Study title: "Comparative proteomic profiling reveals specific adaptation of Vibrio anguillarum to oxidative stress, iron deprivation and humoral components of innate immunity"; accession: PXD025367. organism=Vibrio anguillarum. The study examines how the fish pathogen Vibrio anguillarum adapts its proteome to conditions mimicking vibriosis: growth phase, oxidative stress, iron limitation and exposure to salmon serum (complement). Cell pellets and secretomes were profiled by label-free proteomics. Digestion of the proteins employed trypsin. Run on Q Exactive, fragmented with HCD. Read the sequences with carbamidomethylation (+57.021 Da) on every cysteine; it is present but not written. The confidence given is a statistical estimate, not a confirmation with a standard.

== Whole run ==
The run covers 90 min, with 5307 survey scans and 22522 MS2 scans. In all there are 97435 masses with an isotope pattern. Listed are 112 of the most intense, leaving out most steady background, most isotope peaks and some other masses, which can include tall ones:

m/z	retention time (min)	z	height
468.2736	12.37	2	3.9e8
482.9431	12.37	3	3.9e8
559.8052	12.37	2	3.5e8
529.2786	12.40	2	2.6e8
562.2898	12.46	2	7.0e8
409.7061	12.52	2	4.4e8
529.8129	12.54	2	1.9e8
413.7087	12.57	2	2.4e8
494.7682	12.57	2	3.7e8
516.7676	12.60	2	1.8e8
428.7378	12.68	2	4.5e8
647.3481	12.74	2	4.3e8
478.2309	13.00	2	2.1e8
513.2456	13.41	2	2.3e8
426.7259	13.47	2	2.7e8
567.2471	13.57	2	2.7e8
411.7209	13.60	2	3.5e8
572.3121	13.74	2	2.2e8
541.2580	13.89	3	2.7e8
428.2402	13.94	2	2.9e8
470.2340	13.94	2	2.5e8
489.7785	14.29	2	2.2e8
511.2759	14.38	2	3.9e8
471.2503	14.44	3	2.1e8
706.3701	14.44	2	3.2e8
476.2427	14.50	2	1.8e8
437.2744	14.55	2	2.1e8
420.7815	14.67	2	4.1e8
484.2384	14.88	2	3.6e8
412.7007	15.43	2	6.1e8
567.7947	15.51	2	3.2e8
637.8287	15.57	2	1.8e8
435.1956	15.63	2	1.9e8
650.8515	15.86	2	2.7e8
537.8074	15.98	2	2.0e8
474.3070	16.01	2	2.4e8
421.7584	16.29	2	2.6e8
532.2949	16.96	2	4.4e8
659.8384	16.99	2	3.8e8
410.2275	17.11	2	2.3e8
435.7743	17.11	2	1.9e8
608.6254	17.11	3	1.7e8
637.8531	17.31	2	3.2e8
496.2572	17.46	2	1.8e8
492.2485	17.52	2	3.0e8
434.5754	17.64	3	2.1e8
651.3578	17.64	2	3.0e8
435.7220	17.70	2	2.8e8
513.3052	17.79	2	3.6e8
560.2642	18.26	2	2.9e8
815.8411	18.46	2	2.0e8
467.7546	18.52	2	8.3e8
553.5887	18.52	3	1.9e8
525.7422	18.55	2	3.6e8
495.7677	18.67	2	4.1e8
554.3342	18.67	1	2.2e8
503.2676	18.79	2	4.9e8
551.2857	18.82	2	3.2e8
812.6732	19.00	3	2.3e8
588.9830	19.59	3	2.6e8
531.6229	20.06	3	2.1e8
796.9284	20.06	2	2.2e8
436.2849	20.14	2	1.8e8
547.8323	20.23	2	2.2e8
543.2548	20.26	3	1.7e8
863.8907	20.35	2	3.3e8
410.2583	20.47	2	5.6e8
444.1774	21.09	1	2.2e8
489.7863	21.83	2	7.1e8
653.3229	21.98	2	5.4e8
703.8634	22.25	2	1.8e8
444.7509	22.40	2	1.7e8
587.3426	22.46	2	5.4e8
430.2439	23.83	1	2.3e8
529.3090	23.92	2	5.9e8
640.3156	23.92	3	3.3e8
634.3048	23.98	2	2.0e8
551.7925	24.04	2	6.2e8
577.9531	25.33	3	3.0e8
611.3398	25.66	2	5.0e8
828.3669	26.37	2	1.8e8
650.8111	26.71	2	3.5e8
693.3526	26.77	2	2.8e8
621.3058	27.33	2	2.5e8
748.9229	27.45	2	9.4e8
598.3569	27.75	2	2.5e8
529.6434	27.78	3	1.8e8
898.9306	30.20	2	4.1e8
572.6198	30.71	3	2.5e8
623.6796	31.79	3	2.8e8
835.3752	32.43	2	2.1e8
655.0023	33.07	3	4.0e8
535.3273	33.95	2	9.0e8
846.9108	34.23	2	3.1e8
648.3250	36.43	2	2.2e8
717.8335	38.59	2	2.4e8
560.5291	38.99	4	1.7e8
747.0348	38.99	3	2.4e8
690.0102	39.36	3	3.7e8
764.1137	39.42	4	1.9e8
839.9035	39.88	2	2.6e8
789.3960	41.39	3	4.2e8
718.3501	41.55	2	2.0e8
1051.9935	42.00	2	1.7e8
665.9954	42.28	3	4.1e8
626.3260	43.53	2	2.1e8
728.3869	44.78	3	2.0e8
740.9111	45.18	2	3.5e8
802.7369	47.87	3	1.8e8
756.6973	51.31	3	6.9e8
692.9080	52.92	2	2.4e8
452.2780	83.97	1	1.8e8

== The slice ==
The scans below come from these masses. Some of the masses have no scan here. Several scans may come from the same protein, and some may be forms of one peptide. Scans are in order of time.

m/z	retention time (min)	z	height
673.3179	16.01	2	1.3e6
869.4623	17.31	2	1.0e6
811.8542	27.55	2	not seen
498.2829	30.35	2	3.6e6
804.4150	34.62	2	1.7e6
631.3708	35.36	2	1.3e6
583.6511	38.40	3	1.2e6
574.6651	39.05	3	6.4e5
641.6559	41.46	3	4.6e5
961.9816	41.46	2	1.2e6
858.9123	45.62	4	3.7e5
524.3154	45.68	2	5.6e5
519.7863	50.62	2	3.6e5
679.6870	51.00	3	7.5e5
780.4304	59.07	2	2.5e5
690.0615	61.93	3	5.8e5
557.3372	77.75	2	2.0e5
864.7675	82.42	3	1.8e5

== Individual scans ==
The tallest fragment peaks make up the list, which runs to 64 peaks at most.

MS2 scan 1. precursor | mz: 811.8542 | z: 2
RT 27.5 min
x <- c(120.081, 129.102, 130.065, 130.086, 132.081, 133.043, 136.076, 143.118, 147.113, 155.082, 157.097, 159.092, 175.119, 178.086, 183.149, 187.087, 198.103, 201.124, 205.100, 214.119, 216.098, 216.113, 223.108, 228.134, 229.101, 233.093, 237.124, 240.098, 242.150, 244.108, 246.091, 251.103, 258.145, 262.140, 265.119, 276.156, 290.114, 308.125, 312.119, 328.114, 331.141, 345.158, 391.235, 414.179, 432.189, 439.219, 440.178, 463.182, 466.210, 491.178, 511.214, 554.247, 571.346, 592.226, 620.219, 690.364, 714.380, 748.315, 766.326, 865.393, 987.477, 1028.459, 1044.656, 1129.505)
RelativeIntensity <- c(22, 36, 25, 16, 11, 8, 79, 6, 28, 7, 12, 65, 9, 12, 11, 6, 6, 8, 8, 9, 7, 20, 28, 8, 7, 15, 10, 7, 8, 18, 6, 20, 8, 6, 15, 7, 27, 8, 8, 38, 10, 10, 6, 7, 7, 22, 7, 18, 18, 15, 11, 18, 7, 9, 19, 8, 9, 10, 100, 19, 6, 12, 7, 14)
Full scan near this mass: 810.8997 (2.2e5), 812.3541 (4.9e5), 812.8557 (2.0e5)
Fragment ions: 129.10 [y1-H2O], 130.09 [y1-NH3], 136.08 [Y immonium], 147.11 [y1], 159.09 [W immonium], 216.11 [internal GW-CO], 223.11 [a2], 233.09 [b2-H2O], 237.12 [internal TY-CO], 244.11 [internal GW], 251.10 [b2], 258.15 [y2-H2O], 265.12 [internal TY], 276.16 [y2], 290.11 [b3-H2O], 308.13 [b3], 328.11 [internal PDD], 331.14 [internal SGW], 345.16 [internal GWT], 432.19 [internal SGWT], 439.22 [y3], 491.18 [internal PDDY], 554.25 [y4], 620.22 [internal PDDYE], 748.32 [y6-H2O], 766.33 [y6], 865.39 [y7], 1028.46 [y8], 1129.51 [y9]
Potential peptides:
  YSGWTYVPDDYEK	very high
Source protein: Peptidase (EAY07_19820, A0A1Y0NTC1)

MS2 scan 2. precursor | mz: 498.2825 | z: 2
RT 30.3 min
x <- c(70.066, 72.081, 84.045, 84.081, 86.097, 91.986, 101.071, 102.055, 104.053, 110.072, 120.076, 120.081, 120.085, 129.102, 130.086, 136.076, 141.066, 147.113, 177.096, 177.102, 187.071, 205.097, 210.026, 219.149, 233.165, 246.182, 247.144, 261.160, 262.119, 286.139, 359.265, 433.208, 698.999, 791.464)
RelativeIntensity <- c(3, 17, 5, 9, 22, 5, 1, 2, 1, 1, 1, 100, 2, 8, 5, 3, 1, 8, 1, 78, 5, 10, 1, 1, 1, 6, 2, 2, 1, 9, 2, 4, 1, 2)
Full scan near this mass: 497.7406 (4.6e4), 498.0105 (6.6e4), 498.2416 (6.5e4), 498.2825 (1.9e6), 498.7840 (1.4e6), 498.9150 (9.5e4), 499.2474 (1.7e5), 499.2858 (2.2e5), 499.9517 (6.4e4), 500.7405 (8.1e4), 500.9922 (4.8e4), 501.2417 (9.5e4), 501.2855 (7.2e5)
Fragment ions: 72.08 [V immonium], 84.05 [E-H2O immonium], 84.08 [K-NH3 immonium], 86.10 [L/I immonium], 102.06 [E immonium], 120.08 [F immonium], 129.10 [y1-H2O], 130.09 [y1-NH3], 147.11 [y1], 177.10 [a2], 187.07 [internal GE], 205.10 [b2], 219.15 [internal VF-CO], 233.17 [internal FI-CO], 246.18 [y2], 247.14 [internal VF], 261.16 [internal FI], 262.12 [b3], 286.14 [internal GEV], 359.27 [y3], 433.21 [internal FGEV], 791.46 [y7]
Potential peptides:
  GFGEVFIVK	very high
Source protein: Peptidase (EAY07_19820, A0A1Y0NTC1)

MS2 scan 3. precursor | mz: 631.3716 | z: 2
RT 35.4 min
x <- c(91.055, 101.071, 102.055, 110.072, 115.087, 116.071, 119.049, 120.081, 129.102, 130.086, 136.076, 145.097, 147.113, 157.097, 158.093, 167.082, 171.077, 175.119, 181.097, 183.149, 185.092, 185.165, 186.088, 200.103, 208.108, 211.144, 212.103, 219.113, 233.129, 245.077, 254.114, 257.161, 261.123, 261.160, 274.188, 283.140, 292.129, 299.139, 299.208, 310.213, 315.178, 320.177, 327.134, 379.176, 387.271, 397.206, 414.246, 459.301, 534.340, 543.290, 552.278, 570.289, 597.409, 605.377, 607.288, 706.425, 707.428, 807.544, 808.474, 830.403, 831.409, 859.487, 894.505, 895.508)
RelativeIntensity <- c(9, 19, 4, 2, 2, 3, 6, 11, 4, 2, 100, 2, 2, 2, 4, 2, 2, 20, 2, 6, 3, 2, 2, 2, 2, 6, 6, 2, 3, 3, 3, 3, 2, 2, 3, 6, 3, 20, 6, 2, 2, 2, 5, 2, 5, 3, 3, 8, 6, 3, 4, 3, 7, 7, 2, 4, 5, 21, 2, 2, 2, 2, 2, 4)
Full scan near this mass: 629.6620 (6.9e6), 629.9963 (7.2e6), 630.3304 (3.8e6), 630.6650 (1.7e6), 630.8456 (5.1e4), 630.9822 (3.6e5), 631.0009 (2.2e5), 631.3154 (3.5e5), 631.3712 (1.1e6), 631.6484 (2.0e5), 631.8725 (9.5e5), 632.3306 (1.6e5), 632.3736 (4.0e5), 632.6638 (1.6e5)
Fragment ions: 101.07 [Q immonium], 136.08 [Y immonium], 158.09 [y1-NH3], 175.12 [y1], 183.15 [internal PI-CO], 211.14 [internal PI], 292.13 [internal YQ], 299.14 [a2], 299.21 [y5++], 310.21 [internal PLV], 327.13 [b2], 387.27 [y3], 597.41 [y5], 807.54 [y7]
Potential peptides:
  YYQPIPLVLR	high
Source protein: Bifunctional aspartokinase/homoserine dehydrogenase (EAY07_05595, A0AAW4AXC8)

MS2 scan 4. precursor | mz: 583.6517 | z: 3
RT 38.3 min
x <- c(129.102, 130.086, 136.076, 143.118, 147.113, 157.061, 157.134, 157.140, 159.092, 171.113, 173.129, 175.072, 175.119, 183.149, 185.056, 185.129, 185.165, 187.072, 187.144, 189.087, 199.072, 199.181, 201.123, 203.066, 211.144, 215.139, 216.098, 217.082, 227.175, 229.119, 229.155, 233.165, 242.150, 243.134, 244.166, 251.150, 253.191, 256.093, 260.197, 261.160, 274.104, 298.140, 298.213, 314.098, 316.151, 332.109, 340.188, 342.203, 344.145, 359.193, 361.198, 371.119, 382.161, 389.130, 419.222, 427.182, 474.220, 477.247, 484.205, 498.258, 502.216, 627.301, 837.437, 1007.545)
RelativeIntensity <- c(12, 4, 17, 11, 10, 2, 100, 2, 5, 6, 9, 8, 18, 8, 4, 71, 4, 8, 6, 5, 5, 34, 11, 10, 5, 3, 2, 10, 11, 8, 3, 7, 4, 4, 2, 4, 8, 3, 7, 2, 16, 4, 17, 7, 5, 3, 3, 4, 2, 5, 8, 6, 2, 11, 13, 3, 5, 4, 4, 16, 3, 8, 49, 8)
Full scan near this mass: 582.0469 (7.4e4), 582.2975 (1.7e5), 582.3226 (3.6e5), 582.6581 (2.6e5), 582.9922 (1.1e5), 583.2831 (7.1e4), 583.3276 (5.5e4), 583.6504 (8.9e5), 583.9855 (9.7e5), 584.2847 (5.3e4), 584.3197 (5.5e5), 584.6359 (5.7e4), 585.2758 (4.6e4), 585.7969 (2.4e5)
Fragment ions: 143.12 [internal GL-CO], 157.13 [a2], 159.09 [W immonium], 171.11 [internal GL], 175.07 [internal DS-CO], 175.12 [y1], 183.15 [internal LP-CO], 185.06 [internal DS-H2O], 185.13 [b2], 187.07 [internal EG], 189.09 [internal SE-CO], 199.07 [internal SE-H2O], 199.18 [internal LL-CO], 201.12 [internal LD-CO], 203.07 [internal DS], 211.14 [internal LP], 215.14 [internal LE-CO], 217.08 [internal SE], 227.18 [internal LL], 229.12 [internal LD], 243.13 [internal LE], 256.09 [internal SEG-H2O], 274.10 [internal SEG], 298.14 [internal LDS-H2O], 298.21 [b3], 314.10 [internal DSE-H2O], 316.15 [internal LDS], 332.11 [internal DSE], 340.19 [internal PLE], 342.20 [internal LLD], 361.20 [y2], 389.13 [internal DSEG], 419.22 [y6++], 477.25 [internal PLEH], 498.26 [y3], 627.30 [y4], 837.44 [y6], 1007.55 [y8]
Potential peptides:
  ALLLDSEGLPLEHWR	very high
Source protein: Bifunctional aspartokinase/homoserine dehydrogenase (EAY07_05595, A0AAW4AXC8)

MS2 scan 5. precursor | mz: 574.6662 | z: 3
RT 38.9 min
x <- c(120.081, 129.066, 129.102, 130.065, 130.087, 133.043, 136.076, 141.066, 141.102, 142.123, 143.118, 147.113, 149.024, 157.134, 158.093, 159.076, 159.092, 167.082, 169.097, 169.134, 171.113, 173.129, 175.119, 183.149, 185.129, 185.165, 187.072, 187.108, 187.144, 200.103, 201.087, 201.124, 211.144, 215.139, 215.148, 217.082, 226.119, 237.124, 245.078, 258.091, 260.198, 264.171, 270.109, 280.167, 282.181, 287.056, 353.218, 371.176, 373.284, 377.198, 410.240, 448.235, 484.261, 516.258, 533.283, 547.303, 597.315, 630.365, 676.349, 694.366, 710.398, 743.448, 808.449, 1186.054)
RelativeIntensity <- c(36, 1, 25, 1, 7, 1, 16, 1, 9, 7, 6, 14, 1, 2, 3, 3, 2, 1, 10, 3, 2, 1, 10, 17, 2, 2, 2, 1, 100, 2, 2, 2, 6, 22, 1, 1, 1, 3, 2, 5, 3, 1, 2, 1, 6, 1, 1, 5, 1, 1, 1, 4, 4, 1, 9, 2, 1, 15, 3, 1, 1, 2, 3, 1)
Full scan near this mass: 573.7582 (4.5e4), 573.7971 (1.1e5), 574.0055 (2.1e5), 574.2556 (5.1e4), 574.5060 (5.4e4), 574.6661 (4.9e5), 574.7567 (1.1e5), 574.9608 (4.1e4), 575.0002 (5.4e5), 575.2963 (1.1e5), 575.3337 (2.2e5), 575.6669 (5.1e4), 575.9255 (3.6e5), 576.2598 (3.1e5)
Fragment ions: 120.08 [F immonium], 129.10 [y1-H2O], 130.09 [y1-NH3], 133.04 [C(cam) immonium], 141.10 [internal AP-CO], 147.11 [y1], 157.13 [internal IA-CO], 169.10 [internal AP], 183.15 [internal PI-CO], 185.13 [internal IA], 187.14 [y3++], 200.10 [internal AQ], 211.14 [internal PI], 215.14 [b2], 258.09 [internal PC], 260.20 [y2], 282.18 [internal IAP], 353.22 [internal APIA], 371.18 [internal IPC], 373.28 [y3], 410.24 [internal PIAQ], 484.26 [internal IPCL], 630.37 [y5], 694.37 [internal PIAQFH], 710.40 [y12-NH3++], 743.45 [y6]
Potential peptides:
  TIAPIAQFHIPCLIK	moderate
Source protein: Bifunctional aspartokinase/homoserine dehydrogenase (EAY07_05595, A0AAW4AXC8), if the peptide is right

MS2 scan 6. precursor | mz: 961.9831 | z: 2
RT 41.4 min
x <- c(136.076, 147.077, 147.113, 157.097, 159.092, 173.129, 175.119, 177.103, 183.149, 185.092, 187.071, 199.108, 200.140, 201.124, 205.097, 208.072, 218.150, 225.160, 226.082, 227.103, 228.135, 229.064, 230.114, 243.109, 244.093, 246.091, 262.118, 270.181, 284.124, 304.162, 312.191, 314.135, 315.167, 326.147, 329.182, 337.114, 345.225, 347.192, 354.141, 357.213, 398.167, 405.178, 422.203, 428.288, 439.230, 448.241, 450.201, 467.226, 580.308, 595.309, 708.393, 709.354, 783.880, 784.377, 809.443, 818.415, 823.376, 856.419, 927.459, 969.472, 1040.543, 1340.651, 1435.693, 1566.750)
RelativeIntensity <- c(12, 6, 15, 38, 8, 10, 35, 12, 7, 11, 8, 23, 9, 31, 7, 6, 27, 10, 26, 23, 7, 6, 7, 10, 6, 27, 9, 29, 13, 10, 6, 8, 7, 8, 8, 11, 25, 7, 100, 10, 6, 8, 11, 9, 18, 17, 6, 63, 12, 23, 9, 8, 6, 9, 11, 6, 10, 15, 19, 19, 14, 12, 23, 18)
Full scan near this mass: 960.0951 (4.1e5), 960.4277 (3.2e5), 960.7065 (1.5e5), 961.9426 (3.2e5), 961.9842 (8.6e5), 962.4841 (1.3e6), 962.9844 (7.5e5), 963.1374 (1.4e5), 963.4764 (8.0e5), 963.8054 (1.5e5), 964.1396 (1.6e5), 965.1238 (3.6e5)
Fragment ions: 136.08 [Y immonium], 157.10 [b2], 175.12 [y1], 270.18 [b3], 284.12 [internal PEG], 304.16 [y2], 314.14 [internal SPE], 357.21 [b4], 398.17 [internal PEGN], 450.20 [y3-NH3], 467.23 [y3], 580.31 [y4], 709.35 [y5], 783.88 [y13++], 784.38 [y13++ isotope], 856.42 [y6], 927.46 [y7], 1040.54 [y8], 1340.65 [y11], 1566.75 [y13]
Potential peptides:
  GVLSPEGNELAFELYER	very high
Source protein: Peptidase (EAY07_19820, A0A1Y0NTC1)

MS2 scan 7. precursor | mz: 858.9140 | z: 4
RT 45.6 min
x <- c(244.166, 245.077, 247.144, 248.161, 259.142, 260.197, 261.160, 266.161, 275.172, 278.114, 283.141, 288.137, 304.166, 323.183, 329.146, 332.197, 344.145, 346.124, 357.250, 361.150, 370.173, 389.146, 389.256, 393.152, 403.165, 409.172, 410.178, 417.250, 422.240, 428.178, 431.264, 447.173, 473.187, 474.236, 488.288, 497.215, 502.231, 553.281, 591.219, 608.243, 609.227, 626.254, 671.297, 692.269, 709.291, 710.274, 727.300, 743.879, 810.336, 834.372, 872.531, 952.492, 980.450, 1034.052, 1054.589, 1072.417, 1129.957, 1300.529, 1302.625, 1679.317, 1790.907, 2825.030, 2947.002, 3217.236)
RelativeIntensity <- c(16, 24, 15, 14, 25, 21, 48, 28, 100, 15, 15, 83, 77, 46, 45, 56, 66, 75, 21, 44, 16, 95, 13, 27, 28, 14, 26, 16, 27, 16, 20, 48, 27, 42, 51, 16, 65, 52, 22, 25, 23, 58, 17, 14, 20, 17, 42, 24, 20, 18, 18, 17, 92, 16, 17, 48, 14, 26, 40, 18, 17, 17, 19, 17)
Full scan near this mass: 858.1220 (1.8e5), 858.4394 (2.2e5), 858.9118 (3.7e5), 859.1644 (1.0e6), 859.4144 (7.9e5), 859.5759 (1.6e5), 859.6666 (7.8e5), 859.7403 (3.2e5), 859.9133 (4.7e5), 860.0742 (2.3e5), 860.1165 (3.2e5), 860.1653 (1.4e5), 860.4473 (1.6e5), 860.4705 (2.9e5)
Fragment ions: nothing assigned
Potential peptides: none found

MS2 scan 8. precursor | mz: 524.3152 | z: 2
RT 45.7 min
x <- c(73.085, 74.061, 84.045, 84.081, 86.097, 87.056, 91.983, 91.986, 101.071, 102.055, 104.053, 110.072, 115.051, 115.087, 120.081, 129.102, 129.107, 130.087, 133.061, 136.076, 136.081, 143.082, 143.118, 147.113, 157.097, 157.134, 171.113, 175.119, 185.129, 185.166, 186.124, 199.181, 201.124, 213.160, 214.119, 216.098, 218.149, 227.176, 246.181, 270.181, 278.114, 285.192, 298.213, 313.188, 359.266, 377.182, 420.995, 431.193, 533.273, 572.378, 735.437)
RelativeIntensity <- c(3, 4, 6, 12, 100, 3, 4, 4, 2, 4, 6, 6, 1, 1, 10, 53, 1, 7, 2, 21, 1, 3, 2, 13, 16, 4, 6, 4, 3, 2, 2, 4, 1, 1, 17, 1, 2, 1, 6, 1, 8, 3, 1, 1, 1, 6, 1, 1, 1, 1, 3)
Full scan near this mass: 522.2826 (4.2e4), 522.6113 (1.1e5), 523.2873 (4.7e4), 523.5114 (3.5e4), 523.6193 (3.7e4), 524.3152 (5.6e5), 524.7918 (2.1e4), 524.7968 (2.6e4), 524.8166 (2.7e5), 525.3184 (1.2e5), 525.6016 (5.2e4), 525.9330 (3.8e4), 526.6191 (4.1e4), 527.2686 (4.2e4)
Fragment ions: 84.08 [K-NH3 immonium], 86.10 [L/I immonium], 87.06 [N immonium], 129.10 [a1], 130.09 [y1-NH3], 136.08 [Y immonium], 147.11 [y1], 157.10 [b1], 185.17 [internal VI-CO], 186.12 [a2], 213.16 [internal VI], 214.12 [b2], 246.18 [y2], 278.11 [internal YN], 285.19 [a3], 313.19 [b3], 359.27 [y3], 377.18 [internal VYN], 572.38 [y5], 735.44 [y6]
Potential peptides:
  [Carbamyl]-LGVYNVIVK	high
Source protein: Peptidase (EAY07_19820, A0A1Y0NTC1)

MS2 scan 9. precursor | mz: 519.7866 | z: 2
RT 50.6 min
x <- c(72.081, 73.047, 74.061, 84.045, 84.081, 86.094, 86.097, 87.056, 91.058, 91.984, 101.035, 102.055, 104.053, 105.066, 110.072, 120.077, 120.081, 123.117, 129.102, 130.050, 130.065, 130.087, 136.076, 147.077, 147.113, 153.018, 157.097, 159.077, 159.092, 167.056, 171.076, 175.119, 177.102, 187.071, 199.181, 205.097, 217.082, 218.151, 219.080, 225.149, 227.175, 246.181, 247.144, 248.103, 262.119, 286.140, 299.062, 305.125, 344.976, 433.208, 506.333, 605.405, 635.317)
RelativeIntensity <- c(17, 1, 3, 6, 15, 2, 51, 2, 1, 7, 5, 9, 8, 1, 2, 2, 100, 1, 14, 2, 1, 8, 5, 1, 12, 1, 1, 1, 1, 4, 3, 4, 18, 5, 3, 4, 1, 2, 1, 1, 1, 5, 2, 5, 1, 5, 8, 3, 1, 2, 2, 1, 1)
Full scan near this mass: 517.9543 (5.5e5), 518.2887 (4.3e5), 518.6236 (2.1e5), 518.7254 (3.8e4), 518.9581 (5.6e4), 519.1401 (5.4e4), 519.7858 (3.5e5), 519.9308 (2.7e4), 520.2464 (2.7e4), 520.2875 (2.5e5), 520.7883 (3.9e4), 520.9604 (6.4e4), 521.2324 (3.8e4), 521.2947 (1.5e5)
Compared with scan 2, the neutral mass is about 43.01 Da heavier. Recurring here: that scan's y1 and y2. Shifted by that mass: that scan's b2 to 248.10, b3 to 305.13.
Fragment ions: 72.08 [V immonium], 84.05 [E-H2O immonium], 84.08 [K-NH3 immonium], 86.10 [L/I immonium], 101.04 [b1], 102.06 [E immonium], 120.08 [F immonium], 129.10 [y1-H2O], 130.09 [y1-NH3], 147.11 [y1], 159.08 [internal GE-CO], 177.10 [internal FG-CO], 187.07 [internal GE], 205.10 [internal FG], 246.18 [y2], 247.14 [internal VF], 248.10 [b2], 286.14 [internal GEV], 305.13 [b3], 433.21 [internal FGEV], 506.33 [y4], 605.41 [y5]
Potential peptides:
  [Carbamyl]-GFGEVFIVK	moderate
Source protein: Peptidase (EAY07_19820, A0A1Y0NTC1), if the peptide is right

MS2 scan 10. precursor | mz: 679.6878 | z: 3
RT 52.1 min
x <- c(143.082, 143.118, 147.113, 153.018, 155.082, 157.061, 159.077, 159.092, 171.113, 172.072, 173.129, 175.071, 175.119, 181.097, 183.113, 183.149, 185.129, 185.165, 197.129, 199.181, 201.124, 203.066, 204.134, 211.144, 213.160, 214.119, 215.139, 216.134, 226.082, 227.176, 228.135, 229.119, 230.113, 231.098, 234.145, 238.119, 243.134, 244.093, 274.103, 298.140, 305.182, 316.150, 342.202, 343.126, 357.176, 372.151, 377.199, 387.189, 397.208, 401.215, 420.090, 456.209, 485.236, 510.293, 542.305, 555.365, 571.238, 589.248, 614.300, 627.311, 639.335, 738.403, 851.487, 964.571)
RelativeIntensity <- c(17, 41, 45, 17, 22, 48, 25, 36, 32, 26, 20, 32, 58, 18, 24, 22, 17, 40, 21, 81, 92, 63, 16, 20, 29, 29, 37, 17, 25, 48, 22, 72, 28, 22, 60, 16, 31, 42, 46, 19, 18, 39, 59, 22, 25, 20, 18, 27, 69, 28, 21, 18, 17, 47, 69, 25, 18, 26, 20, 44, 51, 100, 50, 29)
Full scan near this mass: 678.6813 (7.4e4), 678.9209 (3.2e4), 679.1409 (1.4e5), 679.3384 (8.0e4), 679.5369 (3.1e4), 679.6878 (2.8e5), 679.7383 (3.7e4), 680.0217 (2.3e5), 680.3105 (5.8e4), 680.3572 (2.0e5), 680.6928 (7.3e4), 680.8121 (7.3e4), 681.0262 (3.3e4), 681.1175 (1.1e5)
Fragment ions: 147.11 [y1], 175.07 [a2], 203.07 [b2], 216.13 [y2-H2O], 234.15 [y2], 274.10 [internal SAD], 298.14 [b3-H2O], 316.15 [b3], 342.20 [internal IVE], 357.18 [internal INE], 372.15 [internal NEQ], 387.19 [internal DLSA], 397.21 [y3], 456.21 [b5-H2O], 485.24 [internal INEQ], 510.29 [y4], 571.24 [b6-H2O], 589.25 [b6], 639.34 [y5], 738.40 [y6], 851.49 [y7], 964.57 [y8]
Potential peptides:
  SDLSADINEQLIVELYSK	very high
Source protein: Small ribosomal subunit protein uS4 (rpsD, A0A191W6K0)

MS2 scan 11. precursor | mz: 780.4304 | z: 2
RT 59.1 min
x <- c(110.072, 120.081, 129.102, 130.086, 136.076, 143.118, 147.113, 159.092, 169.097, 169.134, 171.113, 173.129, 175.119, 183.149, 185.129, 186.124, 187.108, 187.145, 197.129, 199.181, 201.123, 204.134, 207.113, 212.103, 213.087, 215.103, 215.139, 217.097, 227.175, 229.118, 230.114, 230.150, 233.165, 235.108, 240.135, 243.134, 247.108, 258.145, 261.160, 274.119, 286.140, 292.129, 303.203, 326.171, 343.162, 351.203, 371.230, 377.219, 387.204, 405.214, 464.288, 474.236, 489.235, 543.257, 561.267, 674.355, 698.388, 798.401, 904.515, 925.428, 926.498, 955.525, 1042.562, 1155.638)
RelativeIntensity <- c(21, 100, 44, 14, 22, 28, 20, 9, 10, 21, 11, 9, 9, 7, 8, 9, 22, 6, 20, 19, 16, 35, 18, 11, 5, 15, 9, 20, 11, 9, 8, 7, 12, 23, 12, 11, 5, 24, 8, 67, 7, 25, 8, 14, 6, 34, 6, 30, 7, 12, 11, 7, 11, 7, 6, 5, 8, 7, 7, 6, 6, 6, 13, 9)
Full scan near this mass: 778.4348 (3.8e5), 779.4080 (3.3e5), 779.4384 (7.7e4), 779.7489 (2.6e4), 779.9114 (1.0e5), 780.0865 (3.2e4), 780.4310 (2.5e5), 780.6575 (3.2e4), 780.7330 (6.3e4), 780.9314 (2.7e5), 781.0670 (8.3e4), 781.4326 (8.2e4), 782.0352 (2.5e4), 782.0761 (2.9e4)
Fragment ions: 120.08 [F immonium], 129.10 [y1-H2O], 130.09 [y1-NH3], 143.12 [internal GI-CO], 147.11 [y1], 171.11 [internal GI], 173.13 [internal LS-CO], 186.12 [y2-H2O], 187.11 [y2-NH3], 199.18 [internal IL-CO], 201.12 [internal LS], 204.13 [y2], 207.11 [a2], 217.10 [b2-H2O], 227.18 [internal IL], 233.17 [internal FI-CO], 235.11 [b2], 240.14 [internal SGI-H2O], 258.15 [internal SGI], 261.16 [internal FI], 274.12 [b3-H2O], 292.13 [b3], 351.20 [y3], 371.23 [internal SGIL], 377.22 [a4], 387.20 [b4-H2O], 405.21 [b4], 464.29 [y4], 698.39 [y6], 955.53 [y9], 1042.56 [y10], 1155.64 [y11]
Potential peptides:
  FSGILSGSLSFIFGK	very high
Source protein: Bifunctional aspartokinase/homoserine dehydrogenase (EAY07_05595, A0AAW4AXC8)

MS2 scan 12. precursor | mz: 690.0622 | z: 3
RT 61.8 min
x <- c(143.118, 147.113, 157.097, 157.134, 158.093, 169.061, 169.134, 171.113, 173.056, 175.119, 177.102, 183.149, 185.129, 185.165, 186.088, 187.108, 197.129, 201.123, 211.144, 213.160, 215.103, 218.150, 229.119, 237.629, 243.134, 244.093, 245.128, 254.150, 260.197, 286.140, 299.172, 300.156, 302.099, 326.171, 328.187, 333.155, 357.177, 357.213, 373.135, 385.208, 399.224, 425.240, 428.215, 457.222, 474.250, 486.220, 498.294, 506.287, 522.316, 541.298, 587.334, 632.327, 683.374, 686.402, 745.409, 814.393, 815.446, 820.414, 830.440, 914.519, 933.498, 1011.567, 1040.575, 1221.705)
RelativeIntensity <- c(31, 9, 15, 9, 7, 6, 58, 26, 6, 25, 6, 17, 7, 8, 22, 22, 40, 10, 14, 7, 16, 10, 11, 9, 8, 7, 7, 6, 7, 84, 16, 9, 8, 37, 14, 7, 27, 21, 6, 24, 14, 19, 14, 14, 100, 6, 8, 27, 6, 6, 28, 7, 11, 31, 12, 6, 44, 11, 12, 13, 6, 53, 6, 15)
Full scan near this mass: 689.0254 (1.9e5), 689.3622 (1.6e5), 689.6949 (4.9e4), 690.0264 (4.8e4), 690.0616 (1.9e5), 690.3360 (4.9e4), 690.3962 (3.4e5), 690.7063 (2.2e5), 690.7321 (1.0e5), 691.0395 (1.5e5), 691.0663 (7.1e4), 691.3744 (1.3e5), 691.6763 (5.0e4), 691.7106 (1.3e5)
Fragment ions: nothing assigned
Potential peptides: no reliable match
Some peaks fit a peptide that may have been co-isolated: IADQISDAVLDAILEQDIK, 3+, precursor 690.71. Ions: 147.11 [y1], 185.13 [b2], 260.20 [y2], 300.16 [b3], 428.22 [b4], 541.30 [b5], 632.33 [y5], 745.41 [y6], 814.39 [b8]

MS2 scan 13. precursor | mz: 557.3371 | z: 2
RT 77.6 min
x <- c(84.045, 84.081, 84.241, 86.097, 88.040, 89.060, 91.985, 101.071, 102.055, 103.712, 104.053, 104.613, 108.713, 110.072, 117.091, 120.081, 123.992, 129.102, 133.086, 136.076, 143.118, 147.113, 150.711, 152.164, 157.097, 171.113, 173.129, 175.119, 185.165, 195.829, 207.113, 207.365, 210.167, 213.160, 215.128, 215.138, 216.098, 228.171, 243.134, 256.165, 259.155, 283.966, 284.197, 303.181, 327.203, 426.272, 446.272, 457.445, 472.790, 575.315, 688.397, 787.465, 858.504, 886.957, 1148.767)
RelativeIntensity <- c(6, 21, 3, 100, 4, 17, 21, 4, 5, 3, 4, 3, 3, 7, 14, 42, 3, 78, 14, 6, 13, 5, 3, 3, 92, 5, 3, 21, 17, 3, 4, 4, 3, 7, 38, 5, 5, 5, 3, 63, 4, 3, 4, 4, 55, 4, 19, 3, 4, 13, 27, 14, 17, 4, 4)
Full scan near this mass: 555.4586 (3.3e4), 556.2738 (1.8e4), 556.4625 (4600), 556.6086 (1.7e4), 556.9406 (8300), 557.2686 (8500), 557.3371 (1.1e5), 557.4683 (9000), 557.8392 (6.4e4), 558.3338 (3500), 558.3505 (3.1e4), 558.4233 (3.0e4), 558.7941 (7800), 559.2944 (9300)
Fragment ions: 84.05 [E-H2O immonium], 86.10 [L/I immonium], 102.06 [E immonium], 129.10 [a1], 143.12 [internal VA-CO], 157.10 [b1], 171.11 [internal VA], 175.12 [y1], 185.17 [internal VI-CO], 213.16 [internal VI], 215.14 [internal IE-CO], 228.17 [a2], 243.13 [internal IE], 256.17 [b2], 284.20 [internal AVI], 327.20 [b3], 426.27 [b4], 446.27 [y4], 575.32 [y5], 688.40 [y6], 787.47 [y7], 858.50 [y8]
Potential peptides:
  [Carbamyl]-LVAVIESALR	high
Source protein: Bifunctional aspartokinase/homoserine dehydrogenase (EAY07_05595, A0AAW4AXC8)

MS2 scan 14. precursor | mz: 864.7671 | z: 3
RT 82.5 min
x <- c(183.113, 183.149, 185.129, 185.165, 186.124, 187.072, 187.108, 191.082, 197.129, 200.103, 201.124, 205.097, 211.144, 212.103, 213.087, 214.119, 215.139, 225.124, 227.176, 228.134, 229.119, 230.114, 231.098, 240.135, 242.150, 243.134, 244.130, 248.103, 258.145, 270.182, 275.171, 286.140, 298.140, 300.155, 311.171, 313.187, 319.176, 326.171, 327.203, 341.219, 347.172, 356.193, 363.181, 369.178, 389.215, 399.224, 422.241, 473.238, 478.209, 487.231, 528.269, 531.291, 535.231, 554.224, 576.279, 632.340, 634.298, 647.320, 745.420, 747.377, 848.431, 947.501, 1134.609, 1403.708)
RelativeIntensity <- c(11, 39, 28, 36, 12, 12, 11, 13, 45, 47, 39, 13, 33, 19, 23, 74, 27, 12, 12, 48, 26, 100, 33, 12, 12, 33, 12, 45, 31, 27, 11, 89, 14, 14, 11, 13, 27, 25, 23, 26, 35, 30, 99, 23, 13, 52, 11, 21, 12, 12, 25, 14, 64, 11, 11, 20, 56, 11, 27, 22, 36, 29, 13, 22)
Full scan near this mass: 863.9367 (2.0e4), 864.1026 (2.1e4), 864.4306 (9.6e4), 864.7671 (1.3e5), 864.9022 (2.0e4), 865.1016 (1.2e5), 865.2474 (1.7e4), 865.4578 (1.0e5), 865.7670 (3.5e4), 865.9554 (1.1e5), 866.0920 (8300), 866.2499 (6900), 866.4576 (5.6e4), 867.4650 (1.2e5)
Fragment ions: 231.10 [y4-NH3++], 258.15 [a3], 270.18 [internal LVG], 286.14 [b3], 326.17 [internal EPV], 363.18 [y3], 399.22 [b4], 473.24 [internal PVEF], 478.21 [y4], 528.27 [b5], 535.23 [y5], 634.30 [y6], 747.38 [y7], 848.43 [y8], 947.50 [y9]
Potential peptides:
  DGLLEPVEFMDDVAIVTLVGDGMR selected as M+1	high
Source protein: Bifunctional aspartokinase/homoserine dehydrogenase (EAY07_05595, A0AAW4AXC8)

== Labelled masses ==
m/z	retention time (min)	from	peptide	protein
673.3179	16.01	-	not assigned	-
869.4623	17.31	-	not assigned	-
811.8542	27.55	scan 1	YSGWTYVPDDYEK	Peptidase (A0A1Y0NTC1)
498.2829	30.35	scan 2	GFGEVFIVK	Peptidase (A0A1Y0NTC1)
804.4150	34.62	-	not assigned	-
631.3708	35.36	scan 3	YYQPIPLVLR	Bifunctional aspartokinase/homoserine dehydrogenase (A0AAW4AXC8)
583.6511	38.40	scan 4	ALLLDSEGLPLEHWR	Bifunctional aspartokinase/homoserine dehydrogenase (A0AAW4AXC8)
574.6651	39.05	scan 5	TIAPIAQFHIPCLIK (uncertain)	Bifunctional aspartokinase/homoserine dehydrogenase (A0AAW4AXC8), if the peptide is right
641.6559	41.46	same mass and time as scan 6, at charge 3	GVLSPEGNELAFELYER	Peptidase (A0A1Y0NTC1)
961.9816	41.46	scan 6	GVLSPEGNELAFELYER	Peptidase (A0A1Y0NTC1)
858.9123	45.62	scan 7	not assigned	-
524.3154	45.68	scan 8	[Carbamyl]-LGVYNVIVK	Peptidase (A0A1Y0NTC1)
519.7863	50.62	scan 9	[Carbamyl]-GFGEVFIVK (uncertain)	Peptidase (A0A1Y0NTC1), if the peptide is right
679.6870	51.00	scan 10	SDLSADINEQLIVELYSK	rpsD
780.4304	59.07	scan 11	FSGILSGSLSFIFGK	Bifunctional aspartokinase/homoserine dehydrogenase (A0AAW4AXC8)
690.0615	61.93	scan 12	not assigned	-
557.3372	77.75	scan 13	[Carbamyl]-LVAVIESALR	Bifunctional aspartokinase/homoserine dehydrogenase (A0AAW4AXC8)
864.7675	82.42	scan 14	DGLLEPVEFMDDVAIVTLVGDGMR selected as M+1	Bifunctional aspartokinase/homoserine dehydrogenase (A0AAW4AXC8)

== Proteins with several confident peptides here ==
- Scans 1, 2, 6 and 8: 4 peptides of Peptidase (EAY07_19820, A0A1Y0NTC1). These scans cover residues 41-57, 200-221 and 234-242 of its 244 residues. Scan 9 may belong here too.
- Scans 3, 4, 11, 13 and 14: 5 peptides of Bifunctional aspartokinase/homoserine dehydrogenase (EAY07_05595, A0AAW4AXC8). These scans cover residues 47-56, 384-407, 508-522, 632-646 and 783-792 of its 819 residues. Scan 5 may belong here too.